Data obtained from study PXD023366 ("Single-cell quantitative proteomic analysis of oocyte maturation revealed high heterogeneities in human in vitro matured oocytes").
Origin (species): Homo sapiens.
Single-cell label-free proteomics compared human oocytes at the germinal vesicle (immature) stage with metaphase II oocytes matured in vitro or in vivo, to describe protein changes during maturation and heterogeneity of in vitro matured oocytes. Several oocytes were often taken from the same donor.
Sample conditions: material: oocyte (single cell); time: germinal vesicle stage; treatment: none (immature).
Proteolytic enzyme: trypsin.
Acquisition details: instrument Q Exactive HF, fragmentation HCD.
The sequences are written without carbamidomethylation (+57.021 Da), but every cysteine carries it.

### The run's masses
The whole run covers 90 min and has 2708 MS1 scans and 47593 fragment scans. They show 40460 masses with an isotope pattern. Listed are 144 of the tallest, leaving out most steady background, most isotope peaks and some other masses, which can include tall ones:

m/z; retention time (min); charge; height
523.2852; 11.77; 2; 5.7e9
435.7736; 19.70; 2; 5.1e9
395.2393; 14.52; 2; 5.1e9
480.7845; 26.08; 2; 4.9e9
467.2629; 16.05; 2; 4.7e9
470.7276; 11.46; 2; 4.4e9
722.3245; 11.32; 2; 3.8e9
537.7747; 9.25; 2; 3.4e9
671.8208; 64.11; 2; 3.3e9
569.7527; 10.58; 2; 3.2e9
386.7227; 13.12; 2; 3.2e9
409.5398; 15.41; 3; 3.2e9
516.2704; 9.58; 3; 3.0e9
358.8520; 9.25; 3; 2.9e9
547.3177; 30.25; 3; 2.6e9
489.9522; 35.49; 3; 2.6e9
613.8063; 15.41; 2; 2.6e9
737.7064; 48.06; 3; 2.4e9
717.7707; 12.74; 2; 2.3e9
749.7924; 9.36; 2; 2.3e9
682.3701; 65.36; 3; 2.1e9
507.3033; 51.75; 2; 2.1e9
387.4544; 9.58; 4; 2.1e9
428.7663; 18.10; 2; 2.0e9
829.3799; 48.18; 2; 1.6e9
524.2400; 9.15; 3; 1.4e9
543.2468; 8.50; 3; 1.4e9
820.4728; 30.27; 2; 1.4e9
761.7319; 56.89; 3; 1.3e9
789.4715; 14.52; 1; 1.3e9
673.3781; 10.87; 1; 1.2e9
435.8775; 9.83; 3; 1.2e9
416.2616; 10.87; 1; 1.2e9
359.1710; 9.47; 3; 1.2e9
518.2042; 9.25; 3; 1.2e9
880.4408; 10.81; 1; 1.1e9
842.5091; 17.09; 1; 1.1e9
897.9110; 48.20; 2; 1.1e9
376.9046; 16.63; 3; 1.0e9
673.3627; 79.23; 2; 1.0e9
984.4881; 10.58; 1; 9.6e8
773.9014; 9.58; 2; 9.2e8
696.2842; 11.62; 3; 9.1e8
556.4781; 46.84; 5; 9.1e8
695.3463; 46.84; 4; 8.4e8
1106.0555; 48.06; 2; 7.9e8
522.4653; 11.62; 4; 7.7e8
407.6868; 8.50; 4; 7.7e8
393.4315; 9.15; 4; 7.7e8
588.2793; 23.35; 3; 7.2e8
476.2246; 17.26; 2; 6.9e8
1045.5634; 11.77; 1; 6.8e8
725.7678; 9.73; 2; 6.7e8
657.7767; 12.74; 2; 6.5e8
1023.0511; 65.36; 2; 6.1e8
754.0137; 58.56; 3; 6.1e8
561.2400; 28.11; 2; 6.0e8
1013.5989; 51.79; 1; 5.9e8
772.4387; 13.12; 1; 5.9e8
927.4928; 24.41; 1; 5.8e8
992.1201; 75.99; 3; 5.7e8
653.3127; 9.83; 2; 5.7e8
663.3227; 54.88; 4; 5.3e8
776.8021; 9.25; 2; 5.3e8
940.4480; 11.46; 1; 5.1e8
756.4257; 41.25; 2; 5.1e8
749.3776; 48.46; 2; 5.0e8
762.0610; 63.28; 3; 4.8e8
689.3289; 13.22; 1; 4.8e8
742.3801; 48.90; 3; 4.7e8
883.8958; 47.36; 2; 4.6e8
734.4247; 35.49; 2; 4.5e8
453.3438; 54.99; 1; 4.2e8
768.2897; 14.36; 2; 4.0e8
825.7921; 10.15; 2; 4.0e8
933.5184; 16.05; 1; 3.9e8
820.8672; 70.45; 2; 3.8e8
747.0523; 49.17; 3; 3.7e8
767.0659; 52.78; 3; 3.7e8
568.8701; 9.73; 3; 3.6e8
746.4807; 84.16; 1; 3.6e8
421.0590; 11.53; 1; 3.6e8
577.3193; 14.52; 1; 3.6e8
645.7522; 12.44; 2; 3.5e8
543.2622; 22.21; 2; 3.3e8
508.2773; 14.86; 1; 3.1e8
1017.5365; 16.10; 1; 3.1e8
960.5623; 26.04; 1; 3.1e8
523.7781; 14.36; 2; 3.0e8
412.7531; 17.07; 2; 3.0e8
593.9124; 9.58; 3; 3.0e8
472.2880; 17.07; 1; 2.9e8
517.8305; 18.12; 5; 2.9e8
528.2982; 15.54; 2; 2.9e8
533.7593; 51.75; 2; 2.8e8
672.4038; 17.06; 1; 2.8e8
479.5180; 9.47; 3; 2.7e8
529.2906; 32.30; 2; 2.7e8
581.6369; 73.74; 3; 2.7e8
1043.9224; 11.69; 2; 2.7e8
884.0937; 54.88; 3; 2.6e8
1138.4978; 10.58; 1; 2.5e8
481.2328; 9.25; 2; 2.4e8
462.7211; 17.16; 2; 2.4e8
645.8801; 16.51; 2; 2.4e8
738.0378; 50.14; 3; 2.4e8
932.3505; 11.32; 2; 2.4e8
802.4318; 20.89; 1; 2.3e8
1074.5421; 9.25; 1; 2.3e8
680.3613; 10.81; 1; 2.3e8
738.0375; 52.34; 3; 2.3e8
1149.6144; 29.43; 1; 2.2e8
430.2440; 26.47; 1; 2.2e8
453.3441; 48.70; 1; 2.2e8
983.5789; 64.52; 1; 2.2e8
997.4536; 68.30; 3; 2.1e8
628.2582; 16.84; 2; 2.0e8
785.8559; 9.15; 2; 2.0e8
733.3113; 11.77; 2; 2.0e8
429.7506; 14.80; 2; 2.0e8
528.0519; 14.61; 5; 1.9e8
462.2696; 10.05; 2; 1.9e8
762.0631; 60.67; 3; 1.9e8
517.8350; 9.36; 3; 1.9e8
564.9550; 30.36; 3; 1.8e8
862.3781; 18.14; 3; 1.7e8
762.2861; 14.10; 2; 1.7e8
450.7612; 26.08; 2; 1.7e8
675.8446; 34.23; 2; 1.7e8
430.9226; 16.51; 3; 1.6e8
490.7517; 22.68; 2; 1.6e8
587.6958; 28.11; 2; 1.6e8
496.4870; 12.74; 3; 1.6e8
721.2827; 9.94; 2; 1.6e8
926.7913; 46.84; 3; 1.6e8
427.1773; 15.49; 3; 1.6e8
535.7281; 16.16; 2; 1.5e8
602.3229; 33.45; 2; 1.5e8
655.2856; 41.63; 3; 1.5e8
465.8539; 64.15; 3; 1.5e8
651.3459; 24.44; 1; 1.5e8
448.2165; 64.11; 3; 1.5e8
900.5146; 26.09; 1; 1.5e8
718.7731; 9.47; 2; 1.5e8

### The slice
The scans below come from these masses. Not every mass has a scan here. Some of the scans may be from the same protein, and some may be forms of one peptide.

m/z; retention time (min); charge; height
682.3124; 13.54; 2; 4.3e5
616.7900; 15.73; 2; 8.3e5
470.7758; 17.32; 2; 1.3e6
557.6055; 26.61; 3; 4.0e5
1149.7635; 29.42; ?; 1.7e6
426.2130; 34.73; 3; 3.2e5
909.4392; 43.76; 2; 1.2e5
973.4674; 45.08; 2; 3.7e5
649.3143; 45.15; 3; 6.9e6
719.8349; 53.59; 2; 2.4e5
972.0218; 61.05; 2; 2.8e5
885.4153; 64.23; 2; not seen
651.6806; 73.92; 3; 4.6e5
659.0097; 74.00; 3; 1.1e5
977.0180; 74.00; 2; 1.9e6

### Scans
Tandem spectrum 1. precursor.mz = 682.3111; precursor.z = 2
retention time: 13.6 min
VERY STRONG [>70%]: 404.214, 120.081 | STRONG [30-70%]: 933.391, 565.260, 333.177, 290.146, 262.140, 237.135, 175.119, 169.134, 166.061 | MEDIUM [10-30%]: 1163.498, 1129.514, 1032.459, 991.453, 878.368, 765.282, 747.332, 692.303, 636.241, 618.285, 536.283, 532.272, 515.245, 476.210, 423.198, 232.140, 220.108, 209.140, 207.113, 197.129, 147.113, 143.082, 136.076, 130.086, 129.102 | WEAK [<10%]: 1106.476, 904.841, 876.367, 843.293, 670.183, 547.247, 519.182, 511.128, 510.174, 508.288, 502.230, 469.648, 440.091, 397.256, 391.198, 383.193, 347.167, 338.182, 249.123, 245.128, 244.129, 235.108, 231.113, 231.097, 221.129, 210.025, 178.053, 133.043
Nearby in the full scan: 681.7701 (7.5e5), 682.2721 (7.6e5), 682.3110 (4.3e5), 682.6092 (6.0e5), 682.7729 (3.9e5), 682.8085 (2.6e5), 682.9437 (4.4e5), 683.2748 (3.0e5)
Peptide call: AYPVGEEAAEDGR
Match confidence: 0.99
Close rivals: n/a
Marked peaks: {"y1 +R": 175.119, "y2 +G": 232.140, "y3 +D": 347.167, "y4 +E": 476.210, "y5 +A": 547.247, "y6 +A": 618.285, "y7 +E": 747.332, "y8 +E": 876.367, "y9 +G": 933.391, "y10 +V": 1032.459, "y11 +P": 1129.514, "y11 2+": 565.260, "b2 +AY": 235.108, "a2": 207.113, "internal PVGE": 383.193, "imm(Y)": 136.076}

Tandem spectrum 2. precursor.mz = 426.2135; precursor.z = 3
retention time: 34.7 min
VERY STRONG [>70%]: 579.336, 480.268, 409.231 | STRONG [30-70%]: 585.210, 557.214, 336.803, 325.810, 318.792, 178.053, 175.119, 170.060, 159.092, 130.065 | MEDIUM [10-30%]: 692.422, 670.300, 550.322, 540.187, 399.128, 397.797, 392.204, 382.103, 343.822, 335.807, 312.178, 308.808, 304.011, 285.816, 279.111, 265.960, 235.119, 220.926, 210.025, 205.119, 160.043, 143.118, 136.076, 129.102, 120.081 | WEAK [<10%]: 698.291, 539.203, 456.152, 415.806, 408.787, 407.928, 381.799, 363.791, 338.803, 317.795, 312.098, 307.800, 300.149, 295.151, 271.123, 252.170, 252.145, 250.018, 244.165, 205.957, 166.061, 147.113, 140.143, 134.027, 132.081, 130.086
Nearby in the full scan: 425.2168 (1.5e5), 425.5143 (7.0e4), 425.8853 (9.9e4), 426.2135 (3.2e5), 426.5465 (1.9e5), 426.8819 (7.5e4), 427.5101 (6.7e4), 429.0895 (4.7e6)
Peptide call: WDN(-nh3)WIVAPHR
Match confidence: 0.70
Close rivals: other, probability 0.30
Marked peaks: {"y1 +R": 175.119, "y2 +H": 312.178, "y3 +P": 409.231, "y3 2+": 205.119, "y4 +A": 480.268, "y5 +V": 579.336, "y6 +I": 692.422, "b3 +WDN(-nh3)": 399.128, "b4 +W": 585.210, "b5 +I": 698.291, "y2-NH3": 295.151, "y3-NH3": 392.204, "b3-NH3": 382.103, "a4": 557.214, "a5": 670.300, "internal PH": 235.119, "imm(W)": 159.092}

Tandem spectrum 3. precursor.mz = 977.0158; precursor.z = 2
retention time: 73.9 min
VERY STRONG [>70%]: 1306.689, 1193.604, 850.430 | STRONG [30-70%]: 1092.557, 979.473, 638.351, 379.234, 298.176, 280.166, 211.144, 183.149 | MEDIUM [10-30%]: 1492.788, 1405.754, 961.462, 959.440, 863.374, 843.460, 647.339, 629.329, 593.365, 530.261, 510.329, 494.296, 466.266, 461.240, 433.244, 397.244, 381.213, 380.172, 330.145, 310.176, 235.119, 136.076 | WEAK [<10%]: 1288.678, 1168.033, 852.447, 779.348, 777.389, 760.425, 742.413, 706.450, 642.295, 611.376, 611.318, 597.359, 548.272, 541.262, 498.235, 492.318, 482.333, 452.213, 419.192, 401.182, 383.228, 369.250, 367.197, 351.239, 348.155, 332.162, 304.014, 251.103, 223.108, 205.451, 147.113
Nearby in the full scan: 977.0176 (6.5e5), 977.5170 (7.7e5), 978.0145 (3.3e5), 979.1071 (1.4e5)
Peptide call: YSPLSVLTIEPDGSIAYK
Match confidence: 0.99
Close rivals: n/a
Marked peaks: {"y1 +K": 147.113, "y2 +Y": 310.176, "y3 +A": 381.213, "y4 +I": 494.296, "y6 +GS": 638.351, "y8 +PD": 850.430, "y9 +E": 979.473, "y10 +I": 1092.557, "y11 +T": 1193.604, "y12 +L": 1306.689, "y13 +V": 1405.754, "y14 +S": 1492.788, "b2 +YS": 251.103, "b3 +P": 348.155, "b4 +L": 461.240, "b5 +S": 548.272, "b6 +V": 647.339, "b7 +L": 760.425, "y9-H2O": 961.462, "y12-H2O": 1288.678, "b3-H2O": 330.145, "b5-H2O": 530.261, "b6-H2O": 629.329, "b7-H2O": 742.413, "b8-H2O": 843.460, "a2": 223.108, "a4": 433.244, "internal PL-CO": 183.149, "internal PL": 211.144, "internal SPL-H2O": 280.166, "internal SPL": 298.176, "internal PLSV": 397.244, "internal PLSVL": 510.329, "internal PDGSIA": 541.262, "internal PLSVLT": 611.376, "imm(Y)": 136.076}

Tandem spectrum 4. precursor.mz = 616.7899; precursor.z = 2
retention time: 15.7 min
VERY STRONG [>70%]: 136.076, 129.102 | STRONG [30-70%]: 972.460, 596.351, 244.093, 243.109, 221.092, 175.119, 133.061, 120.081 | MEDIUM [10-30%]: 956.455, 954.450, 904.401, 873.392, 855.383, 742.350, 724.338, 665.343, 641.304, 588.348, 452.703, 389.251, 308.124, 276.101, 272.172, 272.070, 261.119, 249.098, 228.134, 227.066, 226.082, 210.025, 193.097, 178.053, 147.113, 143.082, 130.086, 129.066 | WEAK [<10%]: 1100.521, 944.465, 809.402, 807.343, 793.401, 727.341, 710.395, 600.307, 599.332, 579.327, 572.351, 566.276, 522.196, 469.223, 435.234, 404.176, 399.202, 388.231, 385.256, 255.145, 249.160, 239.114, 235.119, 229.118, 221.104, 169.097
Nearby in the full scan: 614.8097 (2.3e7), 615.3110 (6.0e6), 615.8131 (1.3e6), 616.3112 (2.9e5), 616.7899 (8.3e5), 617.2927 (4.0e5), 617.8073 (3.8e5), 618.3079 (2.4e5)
Peptide call: YGSPVHTMVQN
Match confidence: 0.99
Close rivals: n/a
Marked peaks: {"y1 +N": 133.061, "y2 +Q": 261.119, "b2 +YG": 221.092, "b3 +S": 308.124, "b6 +PVH": 641.304, "b7 +T": 742.350, "b8 +M": 873.392, "b9 +V": 972.460, "b10 +Q": 1100.521, "y2-H2O": 243.109, "y2-NH3": 244.093, "b7-H2O": 724.338, "b8-H2O": 855.383, "b9-H2O": 954.450, "a2": 193.097, "a9": 944.465, "internal PVHT": 435.234, "internal VHTM": 469.223, "internal PVHTM": 566.276, "internal PVHTMV": 665.343, "imm(Y)": 136.076}

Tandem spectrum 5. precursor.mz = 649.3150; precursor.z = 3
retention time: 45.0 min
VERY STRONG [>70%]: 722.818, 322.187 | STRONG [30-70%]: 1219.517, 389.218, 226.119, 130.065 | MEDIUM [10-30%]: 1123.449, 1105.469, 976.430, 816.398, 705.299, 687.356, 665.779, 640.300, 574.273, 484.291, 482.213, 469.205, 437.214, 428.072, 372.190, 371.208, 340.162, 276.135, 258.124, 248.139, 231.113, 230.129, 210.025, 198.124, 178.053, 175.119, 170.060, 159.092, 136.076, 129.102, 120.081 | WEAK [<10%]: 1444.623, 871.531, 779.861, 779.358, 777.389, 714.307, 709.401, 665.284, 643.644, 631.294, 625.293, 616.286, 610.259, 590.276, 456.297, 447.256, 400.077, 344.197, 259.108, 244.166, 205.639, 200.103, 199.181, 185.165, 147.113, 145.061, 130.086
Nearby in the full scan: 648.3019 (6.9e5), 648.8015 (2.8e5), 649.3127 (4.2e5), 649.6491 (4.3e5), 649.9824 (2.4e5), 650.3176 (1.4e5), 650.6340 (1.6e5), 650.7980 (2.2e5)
Peptide call: QFLLPQNECELHDFR
Match confidence: 0.99
Close rivals: n/a
Marked peaks: {"y1 +R": 175.119, "y2 +F": 322.187, "y3 +D": 437.214, "y4 +H": 574.273, "y5 +L": 687.356, "y6 +E": 816.398, "y7 +C": 976.430, "y8 +E": 1105.469, "y9 +N": 1219.517, "y9 2+": 610.259, "y11 +PQ": 1444.623, "y11 2+": 722.818, "y12 2+ +L": 779.358, "b2 +QF": 276.135, "b3 +L": 389.218, "y10-H2O 2+": 665.284, "y10-NH3 2+": 665.779, "y11-NH3 2+": 714.307, "b2-H2O": 258.124, "b2-NH3": 259.108, "b3-H2O": 371.208, "b3-NH3": 372.190, "b4-H2O": 484.291, "b6-H2O": 709.401, "a2": 248.139, "internal PQ-CO": 198.124, "internal PQ": 226.119, "internal PQN": 340.162, "internal PQNE": 469.205, "imm(F)": 120.081, "y12 2+ isotope": 779.861}

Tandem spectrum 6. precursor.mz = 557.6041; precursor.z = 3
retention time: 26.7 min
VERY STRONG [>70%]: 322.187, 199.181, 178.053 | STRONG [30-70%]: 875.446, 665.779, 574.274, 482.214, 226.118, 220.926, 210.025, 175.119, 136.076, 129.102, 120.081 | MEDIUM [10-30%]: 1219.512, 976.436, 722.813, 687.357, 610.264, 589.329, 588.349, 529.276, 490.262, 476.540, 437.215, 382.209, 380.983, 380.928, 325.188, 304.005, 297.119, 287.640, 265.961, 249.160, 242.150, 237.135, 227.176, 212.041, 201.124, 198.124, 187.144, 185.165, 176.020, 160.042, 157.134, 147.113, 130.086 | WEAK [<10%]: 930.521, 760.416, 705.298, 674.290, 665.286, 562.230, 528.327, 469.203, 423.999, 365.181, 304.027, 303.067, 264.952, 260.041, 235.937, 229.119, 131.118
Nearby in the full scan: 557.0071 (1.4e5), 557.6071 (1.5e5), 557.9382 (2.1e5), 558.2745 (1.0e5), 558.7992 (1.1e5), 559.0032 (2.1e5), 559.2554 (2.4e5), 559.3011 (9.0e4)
Compared with scan 5, this peptide measures about 275.13 Da lighter. Shared peaks include scan 5's y2, y3, y4, y5, y7, y9, y9 2+ and y11 2+.
Peptide call: LLPQNECELHDFR
Match confidence: 0.99
Close rivals: n/a
Marked peaks: {"y1 +R": 175.119, "y2 +F": 322.187, "y3 +D": 437.215, "y4 +H": 574.274, "y4 2+": 287.640, "y5 +L": 687.357, "y7 +CE": 976.436, "y9 +NE": 1219.512, "y9 2+": 610.264, "y10 2+ +Q": 674.290, "y11 2+ +P": 722.813, "y11 3+": 482.214, "b2 +LL": 227.176, "y10-H2O 2+": 665.286, "y10-NH3 2+": 665.779, "a2": 199.181, "internal PQNE": 469.203, "imm(F)": 120.081}

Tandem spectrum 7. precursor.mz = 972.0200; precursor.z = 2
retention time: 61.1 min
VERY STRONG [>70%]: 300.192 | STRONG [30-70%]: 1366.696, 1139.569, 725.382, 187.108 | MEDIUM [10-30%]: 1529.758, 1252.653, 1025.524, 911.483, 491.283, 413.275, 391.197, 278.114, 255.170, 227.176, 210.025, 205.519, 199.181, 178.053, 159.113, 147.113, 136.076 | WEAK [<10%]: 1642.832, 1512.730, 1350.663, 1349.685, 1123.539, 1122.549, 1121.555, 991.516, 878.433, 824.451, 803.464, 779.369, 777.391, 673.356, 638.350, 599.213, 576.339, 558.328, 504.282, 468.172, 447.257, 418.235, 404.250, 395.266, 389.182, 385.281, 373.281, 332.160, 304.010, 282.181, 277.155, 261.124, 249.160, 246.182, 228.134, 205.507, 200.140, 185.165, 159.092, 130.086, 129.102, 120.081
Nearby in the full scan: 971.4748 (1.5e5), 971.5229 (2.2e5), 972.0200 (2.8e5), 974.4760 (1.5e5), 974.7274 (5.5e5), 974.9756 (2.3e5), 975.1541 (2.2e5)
Peptide call: SVLLYNINNSVSFSSAVK selected as M+1
Match confidence: 0.99
Close rivals: n/a
Marked peaks: {"y1 +K": 147.113, "y2 +V": 246.182, "y4 +SA": 404.250, "y5 +S": 491.283, "y6 +F": 638.350, "y7 +S": 725.382, "y8 +V": 824.451, "y9 +S": 911.483, "y10 +N": 1025.524, "y11 +N": 1139.569, "y12 +I": 1252.653, "y13 +N": 1366.696, "y14 +Y": 1529.758, "y15 +L": 1642.832, "b2 +SV": 187.108, "b3 +L": 300.192, "b4 +L": 413.275, "b5 +Y": 576.339, "b7 +NI": 803.464, "y1-H2O": 129.102, "y1-NH3": 130.086, "y11-H2O": 1121.555, "y11-NH3": 1122.549, "y14-NH3": 1512.730, "b3-H2O": 282.181, "b4-H2O": 395.266, "b5-H2O": 558.328, "b6-NH3": 673.356, "a2": 159.113, "a4": 385.281, "internal LL-CO": 199.181, "internal NI-CO": 200.140, "internal LL": 227.176, "internal NI": 228.134, "internal LY-CO": 249.160, "internal LY": 277.155, "internal YN": 278.114, "internal LYN": 391.197, "internal LLYN": 504.282, "imm(F)": 120.081, "imm(Y)": 136.076}

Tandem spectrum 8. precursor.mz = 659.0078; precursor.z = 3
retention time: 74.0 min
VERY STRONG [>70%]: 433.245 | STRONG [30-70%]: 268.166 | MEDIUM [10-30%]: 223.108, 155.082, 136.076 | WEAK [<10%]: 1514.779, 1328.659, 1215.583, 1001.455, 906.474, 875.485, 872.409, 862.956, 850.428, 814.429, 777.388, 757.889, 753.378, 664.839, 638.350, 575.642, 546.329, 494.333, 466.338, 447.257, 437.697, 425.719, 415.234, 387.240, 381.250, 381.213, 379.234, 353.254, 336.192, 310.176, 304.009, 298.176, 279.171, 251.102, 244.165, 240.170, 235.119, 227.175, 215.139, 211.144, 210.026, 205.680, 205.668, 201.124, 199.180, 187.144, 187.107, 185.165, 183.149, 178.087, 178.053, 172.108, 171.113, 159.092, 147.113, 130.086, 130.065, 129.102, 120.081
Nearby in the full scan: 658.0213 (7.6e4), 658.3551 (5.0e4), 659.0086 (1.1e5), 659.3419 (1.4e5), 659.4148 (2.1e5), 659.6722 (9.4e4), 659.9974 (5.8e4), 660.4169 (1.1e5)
Against scan 3, this peptide measures about 21.98 Da heavier. Recurring here: scan 3's b2, y1, y2, y3, y6 and y8. Moved by the same mass: that scan's y9 to 1001.455, y11 to 1215.583, y12 to 1328.659, y14 to 1514.779.
Peptide call: YSPLSVLTIEPDGSIAYK, carrying a sodium ion in place of a proton (+21.982 Da) at an undetermined site
Match confidence: 0.90
Close rivals: n/a
Marked peaks: {"y1 +K": 147.113, "y2 +Y": 310.176, "y3 +A": 381.213, "y6 +GSI": 638.350, "y7 +D": 753.378, "y8 +P": 850.428, "y8 2+": 425.719, "y9 +E(na)": 1001.455, "y11 +TI": 1215.583, "y12 +L": 1328.659, "y12 2+": 664.839, "y14 +SV": 1514.779, "y14 2+": 757.889, "y15 2+ +L": 814.429, "y16 2+ +P": 862.956, "y16 3+": 575.642, "y17 2+ +S": 906.474, "b2 +YS": 251.102, "y1-H2O": 129.102, "y1-NH3": 130.086, "a2": 223.108, "internal SPL": 298.176, "imm(Y)": 136.076}

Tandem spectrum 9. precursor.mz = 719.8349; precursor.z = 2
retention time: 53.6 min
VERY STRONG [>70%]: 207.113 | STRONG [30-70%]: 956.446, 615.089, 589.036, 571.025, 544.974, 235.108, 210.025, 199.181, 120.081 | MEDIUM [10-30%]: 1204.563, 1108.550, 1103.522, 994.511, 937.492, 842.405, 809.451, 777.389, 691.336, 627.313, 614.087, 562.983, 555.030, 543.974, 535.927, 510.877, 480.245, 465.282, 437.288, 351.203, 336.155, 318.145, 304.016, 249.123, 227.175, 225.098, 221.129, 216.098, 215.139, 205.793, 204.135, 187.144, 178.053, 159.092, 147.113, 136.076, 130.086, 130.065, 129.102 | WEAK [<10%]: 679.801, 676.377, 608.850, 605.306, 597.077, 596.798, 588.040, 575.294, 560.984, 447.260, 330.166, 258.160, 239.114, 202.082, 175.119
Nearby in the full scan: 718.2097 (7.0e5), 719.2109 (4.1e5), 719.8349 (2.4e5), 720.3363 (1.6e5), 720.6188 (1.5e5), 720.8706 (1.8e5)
Peptide call: SFTFNSQFEFGK
Match confidence: 0.99
Close rivals: n/a
Marked peaks: {"y1 +K": 147.113, "y2 +G": 204.135, "y3 +F": 351.203, "y4 +E": 480.245, "y5 +F": 627.313, "y7 +SQ": 842.405, "y8 +N": 956.446, "y9 +F": 1103.522, "y10 +T": 1204.563, "b2 +SF": 235.108, "b3 +T": 336.155, "y1-H2O": 129.102, "y1-NH3": 130.086, "b3-H2O": 318.145, "a2": 207.113, "imm(F)": 120.081}

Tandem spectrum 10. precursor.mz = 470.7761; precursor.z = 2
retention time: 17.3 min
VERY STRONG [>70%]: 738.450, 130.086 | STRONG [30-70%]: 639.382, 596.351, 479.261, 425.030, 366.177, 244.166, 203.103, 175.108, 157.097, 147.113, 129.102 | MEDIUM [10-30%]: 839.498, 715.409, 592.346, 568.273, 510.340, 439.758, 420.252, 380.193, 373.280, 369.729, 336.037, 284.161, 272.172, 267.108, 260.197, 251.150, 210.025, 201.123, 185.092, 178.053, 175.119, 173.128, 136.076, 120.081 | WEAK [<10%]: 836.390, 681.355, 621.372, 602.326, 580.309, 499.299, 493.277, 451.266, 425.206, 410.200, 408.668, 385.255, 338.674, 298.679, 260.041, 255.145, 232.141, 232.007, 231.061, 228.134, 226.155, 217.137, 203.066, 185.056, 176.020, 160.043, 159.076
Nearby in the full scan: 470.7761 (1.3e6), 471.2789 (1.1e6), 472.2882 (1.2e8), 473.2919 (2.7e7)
Peptide call: TTVEHLLK
Match confidence: 0.99
Close rivals: n/a
Marked peaks: {"y1 +K": 147.113, "y2 +L": 260.197, "y3 +L": 373.280, "y4 +H": 510.340, "y5 +E": 639.382, "y6 +V": 738.450, "y6 2+": 369.729, "y7 +T": 839.498, "y7 2+": 420.252, "b2 +TT": 203.103, "b5 +VEH": 568.273, "b6 +L": 681.355, "y1-H2O": 129.102, "y1-NH3": 130.086, "y5-H2O": 621.372, "b2-H2O": 185.092, "b3-H2O": 284.161, "a2": 175.108, "internal TV-CO": 173.128, "internal TV": 201.123, "internal HL": 251.150, "internal EH": 267.108, "internal VEH": 366.177, "internal EHL": 380.193, "internal VEHL": 479.261, "internal EHLL": 493.277}

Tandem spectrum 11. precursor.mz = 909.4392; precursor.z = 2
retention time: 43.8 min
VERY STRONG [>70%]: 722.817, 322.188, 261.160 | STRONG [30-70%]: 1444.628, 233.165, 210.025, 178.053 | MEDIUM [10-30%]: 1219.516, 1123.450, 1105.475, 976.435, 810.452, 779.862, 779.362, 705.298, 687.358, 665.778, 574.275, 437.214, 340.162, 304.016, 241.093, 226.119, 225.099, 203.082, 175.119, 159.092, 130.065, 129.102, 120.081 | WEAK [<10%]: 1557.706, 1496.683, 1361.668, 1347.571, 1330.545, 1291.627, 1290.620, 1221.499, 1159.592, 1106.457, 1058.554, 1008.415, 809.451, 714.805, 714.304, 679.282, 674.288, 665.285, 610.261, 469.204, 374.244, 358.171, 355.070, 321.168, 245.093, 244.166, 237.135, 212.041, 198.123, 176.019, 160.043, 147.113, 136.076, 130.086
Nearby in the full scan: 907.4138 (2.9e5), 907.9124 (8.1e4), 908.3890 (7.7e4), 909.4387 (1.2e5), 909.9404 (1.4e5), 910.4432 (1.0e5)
Relative to scan 5, this peptide measures about 128.06 Da lighter. Shared peaks include that scan's y5, y7, y8, y9, y9 2+, y11, y11 2+ and y12 2+. Moved by the same mass: scan 5's b3 to 261.160 (b2 here).
Peptide call: FLLPQNECELHDFR
Match confidence: 0.99
Close rivals: n/a
Marked peaks: {"y1 +R": 175.119, "y2 +F": 322.188, "y3 +D": 437.214, "y4 +H": 574.275, "y5 +L": 687.358, "y7 +CE": 976.435, "y8 +E": 1105.475, "y9 +N": 1219.516, "y9 2+": 610.261, "y10 +Q": 1347.571, "y10 2+": 674.288, "y11 +P": 1444.628, "y11 2+": 722.817, "y12 +L": 1557.706, "y12 2+": 779.362, "b2 +FL": 261.160, "b3 +L": 374.244, "b12": 1496.683, "y10-NH3": 1330.545, "y10-H2O 2+": 665.285, "y10-NH3 2+": 665.778, "y11-NH3 2+": 714.304, "a2": 233.165, "internal PQ-CO": 198.123, "internal PQ": 226.119, "internal PQN": 340.162, "internal PQNE": 469.204, "imm(F)": 120.081, "y11-NH3 2+ isotope": 714.805, "y12 2+ isotope": 779.862}

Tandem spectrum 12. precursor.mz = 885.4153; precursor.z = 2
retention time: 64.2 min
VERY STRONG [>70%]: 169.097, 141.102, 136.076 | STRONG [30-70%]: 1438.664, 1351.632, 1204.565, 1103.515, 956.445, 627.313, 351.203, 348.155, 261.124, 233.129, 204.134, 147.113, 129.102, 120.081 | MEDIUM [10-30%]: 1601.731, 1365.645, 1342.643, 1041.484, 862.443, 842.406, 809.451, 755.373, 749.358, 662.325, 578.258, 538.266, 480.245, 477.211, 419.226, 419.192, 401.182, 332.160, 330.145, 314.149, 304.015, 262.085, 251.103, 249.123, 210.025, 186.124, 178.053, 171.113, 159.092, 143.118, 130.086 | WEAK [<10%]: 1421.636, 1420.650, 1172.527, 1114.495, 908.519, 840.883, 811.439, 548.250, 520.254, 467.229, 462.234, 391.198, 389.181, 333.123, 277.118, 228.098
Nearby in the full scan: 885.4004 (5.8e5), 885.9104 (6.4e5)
Against scan 9, this peptide measures about 331.16 Da heavier. Recurring here: that scan's y2, y3, y4, y5, y7, y8, y9 and y10.
Peptide call: APYSFTFNSQFEFGK
Match confidence: 0.99
Close rivals: n/a
Marked peaks: {"y1 +K": 147.113, "y2 +G": 204.134, "y3 +F": 351.203, "y4 +E": 480.245, "y5 +F": 627.313, "y6 +Q": 755.373, "y7 +S": 842.406, "y8 +N": 956.445, "y9 +F": 1103.515, "y10 +T": 1204.565, "y11 +F": 1351.632, "y12 +S": 1438.664, "y13 +Y": 1601.731, "b2 +AP": 169.097, "b3 +Y": 332.160, "b4 +S": 419.192, "y1-H2O": 129.102, "y1-NH3": 130.086, "y2-H2O": 186.124, "y4-H2O": 462.234, "y12-H2O": 1420.650, "y12-NH3": 1421.636, "y14-H2O 2+": 840.883, "b3-H2O": 314.149, "b4-H2O": 401.182, "b5-H2O": 548.250, "a2": 141.102, "a4": 391.198, "internal PY-CO": 233.129, "internal FT": 249.123, "internal YS": 251.103, "internal PY": 261.124, "internal FE": 277.118, "internal PYS-H2O": 330.145, "internal PYS": 348.155, "internal FNSQ": 477.211, "imm(F)": 120.081, "imm(Y)": 136.076}

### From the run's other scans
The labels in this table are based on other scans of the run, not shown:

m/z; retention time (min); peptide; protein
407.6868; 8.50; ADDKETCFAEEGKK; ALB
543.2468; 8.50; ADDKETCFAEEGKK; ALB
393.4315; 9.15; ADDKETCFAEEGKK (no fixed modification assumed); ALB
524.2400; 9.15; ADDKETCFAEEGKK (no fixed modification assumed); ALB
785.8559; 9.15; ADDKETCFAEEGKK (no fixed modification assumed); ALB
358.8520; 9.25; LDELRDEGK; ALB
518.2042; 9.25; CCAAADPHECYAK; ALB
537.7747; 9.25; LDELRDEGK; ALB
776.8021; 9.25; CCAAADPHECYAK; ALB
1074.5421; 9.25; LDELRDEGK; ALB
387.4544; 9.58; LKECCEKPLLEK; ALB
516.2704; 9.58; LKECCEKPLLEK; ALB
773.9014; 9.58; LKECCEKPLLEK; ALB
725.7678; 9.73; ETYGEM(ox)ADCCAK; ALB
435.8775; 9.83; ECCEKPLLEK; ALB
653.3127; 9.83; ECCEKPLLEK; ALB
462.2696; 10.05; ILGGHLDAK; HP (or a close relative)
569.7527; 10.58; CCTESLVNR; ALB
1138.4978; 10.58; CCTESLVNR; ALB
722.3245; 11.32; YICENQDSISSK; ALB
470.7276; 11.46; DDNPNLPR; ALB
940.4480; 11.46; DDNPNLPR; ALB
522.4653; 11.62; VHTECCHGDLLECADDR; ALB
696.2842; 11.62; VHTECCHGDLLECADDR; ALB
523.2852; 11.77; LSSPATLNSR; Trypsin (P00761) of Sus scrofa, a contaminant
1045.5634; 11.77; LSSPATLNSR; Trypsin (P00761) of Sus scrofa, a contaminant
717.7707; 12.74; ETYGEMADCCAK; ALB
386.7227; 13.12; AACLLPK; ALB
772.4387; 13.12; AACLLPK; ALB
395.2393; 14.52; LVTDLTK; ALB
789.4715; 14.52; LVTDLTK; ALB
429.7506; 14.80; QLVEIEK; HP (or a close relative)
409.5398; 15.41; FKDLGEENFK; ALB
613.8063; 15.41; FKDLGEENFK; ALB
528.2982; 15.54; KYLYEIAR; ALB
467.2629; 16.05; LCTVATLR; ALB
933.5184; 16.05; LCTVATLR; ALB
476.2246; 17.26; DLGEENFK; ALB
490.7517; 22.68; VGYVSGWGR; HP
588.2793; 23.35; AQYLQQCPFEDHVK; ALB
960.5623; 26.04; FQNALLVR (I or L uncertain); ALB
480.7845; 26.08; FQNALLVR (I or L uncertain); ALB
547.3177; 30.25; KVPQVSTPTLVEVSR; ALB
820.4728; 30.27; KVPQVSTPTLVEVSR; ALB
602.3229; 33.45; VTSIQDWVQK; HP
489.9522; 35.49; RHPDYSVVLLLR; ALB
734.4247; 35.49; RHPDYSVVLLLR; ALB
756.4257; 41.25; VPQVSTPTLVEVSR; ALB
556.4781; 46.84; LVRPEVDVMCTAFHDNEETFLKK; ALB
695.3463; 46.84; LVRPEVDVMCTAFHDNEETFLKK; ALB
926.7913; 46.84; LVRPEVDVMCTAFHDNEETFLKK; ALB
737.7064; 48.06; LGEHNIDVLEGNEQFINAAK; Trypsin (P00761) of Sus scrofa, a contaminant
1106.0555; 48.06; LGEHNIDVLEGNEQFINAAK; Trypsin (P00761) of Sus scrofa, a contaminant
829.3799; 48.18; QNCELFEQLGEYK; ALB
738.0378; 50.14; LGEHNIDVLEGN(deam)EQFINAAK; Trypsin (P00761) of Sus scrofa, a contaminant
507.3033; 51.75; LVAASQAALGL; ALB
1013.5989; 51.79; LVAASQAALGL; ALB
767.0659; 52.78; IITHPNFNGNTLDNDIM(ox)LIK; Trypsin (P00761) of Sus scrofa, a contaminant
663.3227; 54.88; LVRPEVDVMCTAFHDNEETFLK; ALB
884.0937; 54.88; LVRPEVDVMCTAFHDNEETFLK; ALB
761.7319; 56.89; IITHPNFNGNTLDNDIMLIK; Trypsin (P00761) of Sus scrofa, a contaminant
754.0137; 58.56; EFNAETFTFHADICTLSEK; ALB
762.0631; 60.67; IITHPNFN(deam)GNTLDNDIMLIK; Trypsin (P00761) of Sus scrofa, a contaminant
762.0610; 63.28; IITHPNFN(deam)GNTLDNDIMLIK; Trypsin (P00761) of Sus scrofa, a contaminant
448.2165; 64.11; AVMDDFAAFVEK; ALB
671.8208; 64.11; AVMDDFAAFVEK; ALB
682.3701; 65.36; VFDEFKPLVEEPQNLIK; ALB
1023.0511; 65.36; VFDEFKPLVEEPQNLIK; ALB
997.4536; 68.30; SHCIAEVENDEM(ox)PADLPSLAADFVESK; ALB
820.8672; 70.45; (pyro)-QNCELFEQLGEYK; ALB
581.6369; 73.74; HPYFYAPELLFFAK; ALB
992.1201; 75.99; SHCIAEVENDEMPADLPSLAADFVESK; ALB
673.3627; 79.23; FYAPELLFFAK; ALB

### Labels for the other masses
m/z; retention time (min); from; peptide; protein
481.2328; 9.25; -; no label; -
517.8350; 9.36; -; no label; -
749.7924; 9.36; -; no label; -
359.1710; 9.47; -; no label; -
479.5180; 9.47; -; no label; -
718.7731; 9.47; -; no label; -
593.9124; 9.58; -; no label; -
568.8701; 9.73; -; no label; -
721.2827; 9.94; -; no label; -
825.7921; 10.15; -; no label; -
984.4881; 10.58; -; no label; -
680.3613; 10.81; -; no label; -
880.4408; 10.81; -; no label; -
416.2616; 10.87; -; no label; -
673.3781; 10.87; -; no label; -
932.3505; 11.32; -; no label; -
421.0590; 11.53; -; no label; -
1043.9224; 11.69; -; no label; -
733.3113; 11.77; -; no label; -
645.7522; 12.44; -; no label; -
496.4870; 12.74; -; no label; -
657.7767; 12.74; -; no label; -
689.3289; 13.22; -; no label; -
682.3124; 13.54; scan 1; AYPVGEEAAEDGR; GDF9
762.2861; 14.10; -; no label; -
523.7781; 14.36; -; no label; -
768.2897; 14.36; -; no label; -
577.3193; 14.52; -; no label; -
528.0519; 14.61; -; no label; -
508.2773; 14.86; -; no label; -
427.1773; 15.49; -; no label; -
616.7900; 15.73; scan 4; YGSPVHTMVQN; GDF9
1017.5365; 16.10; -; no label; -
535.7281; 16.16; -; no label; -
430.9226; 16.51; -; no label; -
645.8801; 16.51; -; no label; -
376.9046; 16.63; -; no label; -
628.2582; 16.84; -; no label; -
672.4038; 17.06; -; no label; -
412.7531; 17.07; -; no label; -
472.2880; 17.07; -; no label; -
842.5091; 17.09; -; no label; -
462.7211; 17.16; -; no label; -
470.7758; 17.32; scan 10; TTVEHLLK; GDF9
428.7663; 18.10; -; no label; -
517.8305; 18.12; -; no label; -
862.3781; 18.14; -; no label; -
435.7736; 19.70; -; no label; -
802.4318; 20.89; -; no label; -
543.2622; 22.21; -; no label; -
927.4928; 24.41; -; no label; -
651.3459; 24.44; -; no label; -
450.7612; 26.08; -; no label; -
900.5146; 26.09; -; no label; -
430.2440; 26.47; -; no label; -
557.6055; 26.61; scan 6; LLPQNECELHDFR; GDF9
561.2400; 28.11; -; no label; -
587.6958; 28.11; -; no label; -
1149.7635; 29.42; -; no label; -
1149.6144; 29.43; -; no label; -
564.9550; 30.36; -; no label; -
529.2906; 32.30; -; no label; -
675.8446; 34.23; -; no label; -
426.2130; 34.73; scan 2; WDN(-nh3)WIVAPHR (uncertain); GDF9, if the peptide is right
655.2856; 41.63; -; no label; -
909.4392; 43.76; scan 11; FLLPQNECELHDFR; GDF9
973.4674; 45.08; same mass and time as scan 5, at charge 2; QFLLPQNECELHDFR; GDF9
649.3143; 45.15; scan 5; QFLLPQNECELHDFR; GDF9
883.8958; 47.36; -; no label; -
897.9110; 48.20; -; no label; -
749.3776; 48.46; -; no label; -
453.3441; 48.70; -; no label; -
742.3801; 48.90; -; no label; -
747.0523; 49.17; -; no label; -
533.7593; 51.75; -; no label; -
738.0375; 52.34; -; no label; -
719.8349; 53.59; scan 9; SFTFNSQFEFGK; GDF9
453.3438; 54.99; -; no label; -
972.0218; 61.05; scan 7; SVLLYNINNSVSFSSAVK selected as M+1; GDF9
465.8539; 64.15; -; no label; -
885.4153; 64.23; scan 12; APYSFTFNSQFEFGK; GDF9
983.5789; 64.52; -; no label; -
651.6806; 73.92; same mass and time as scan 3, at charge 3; YSPLSVLTIEPDGSIAYK; GDF9
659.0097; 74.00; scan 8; YSPLSVLTIEPDGSIAYK, carrying a sodium ion in place of a proton (+21.982 Da) at an undetermined site; GDF9
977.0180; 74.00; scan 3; YSPLSVLTIEPDGSIAYK; GDF9
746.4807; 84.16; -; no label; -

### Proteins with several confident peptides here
- Scans 1, 3, 4, 5, 6, 7, 8, 9, 10, 11 and 12: 10 peptides of Growth/differentiation factor 9 (GDF9, O60383). These scans cover residues 148-173, 193-207, 299-311, 345-359, 394-404 and 424-441 of its 454 residues. Scan 2 may belong here too.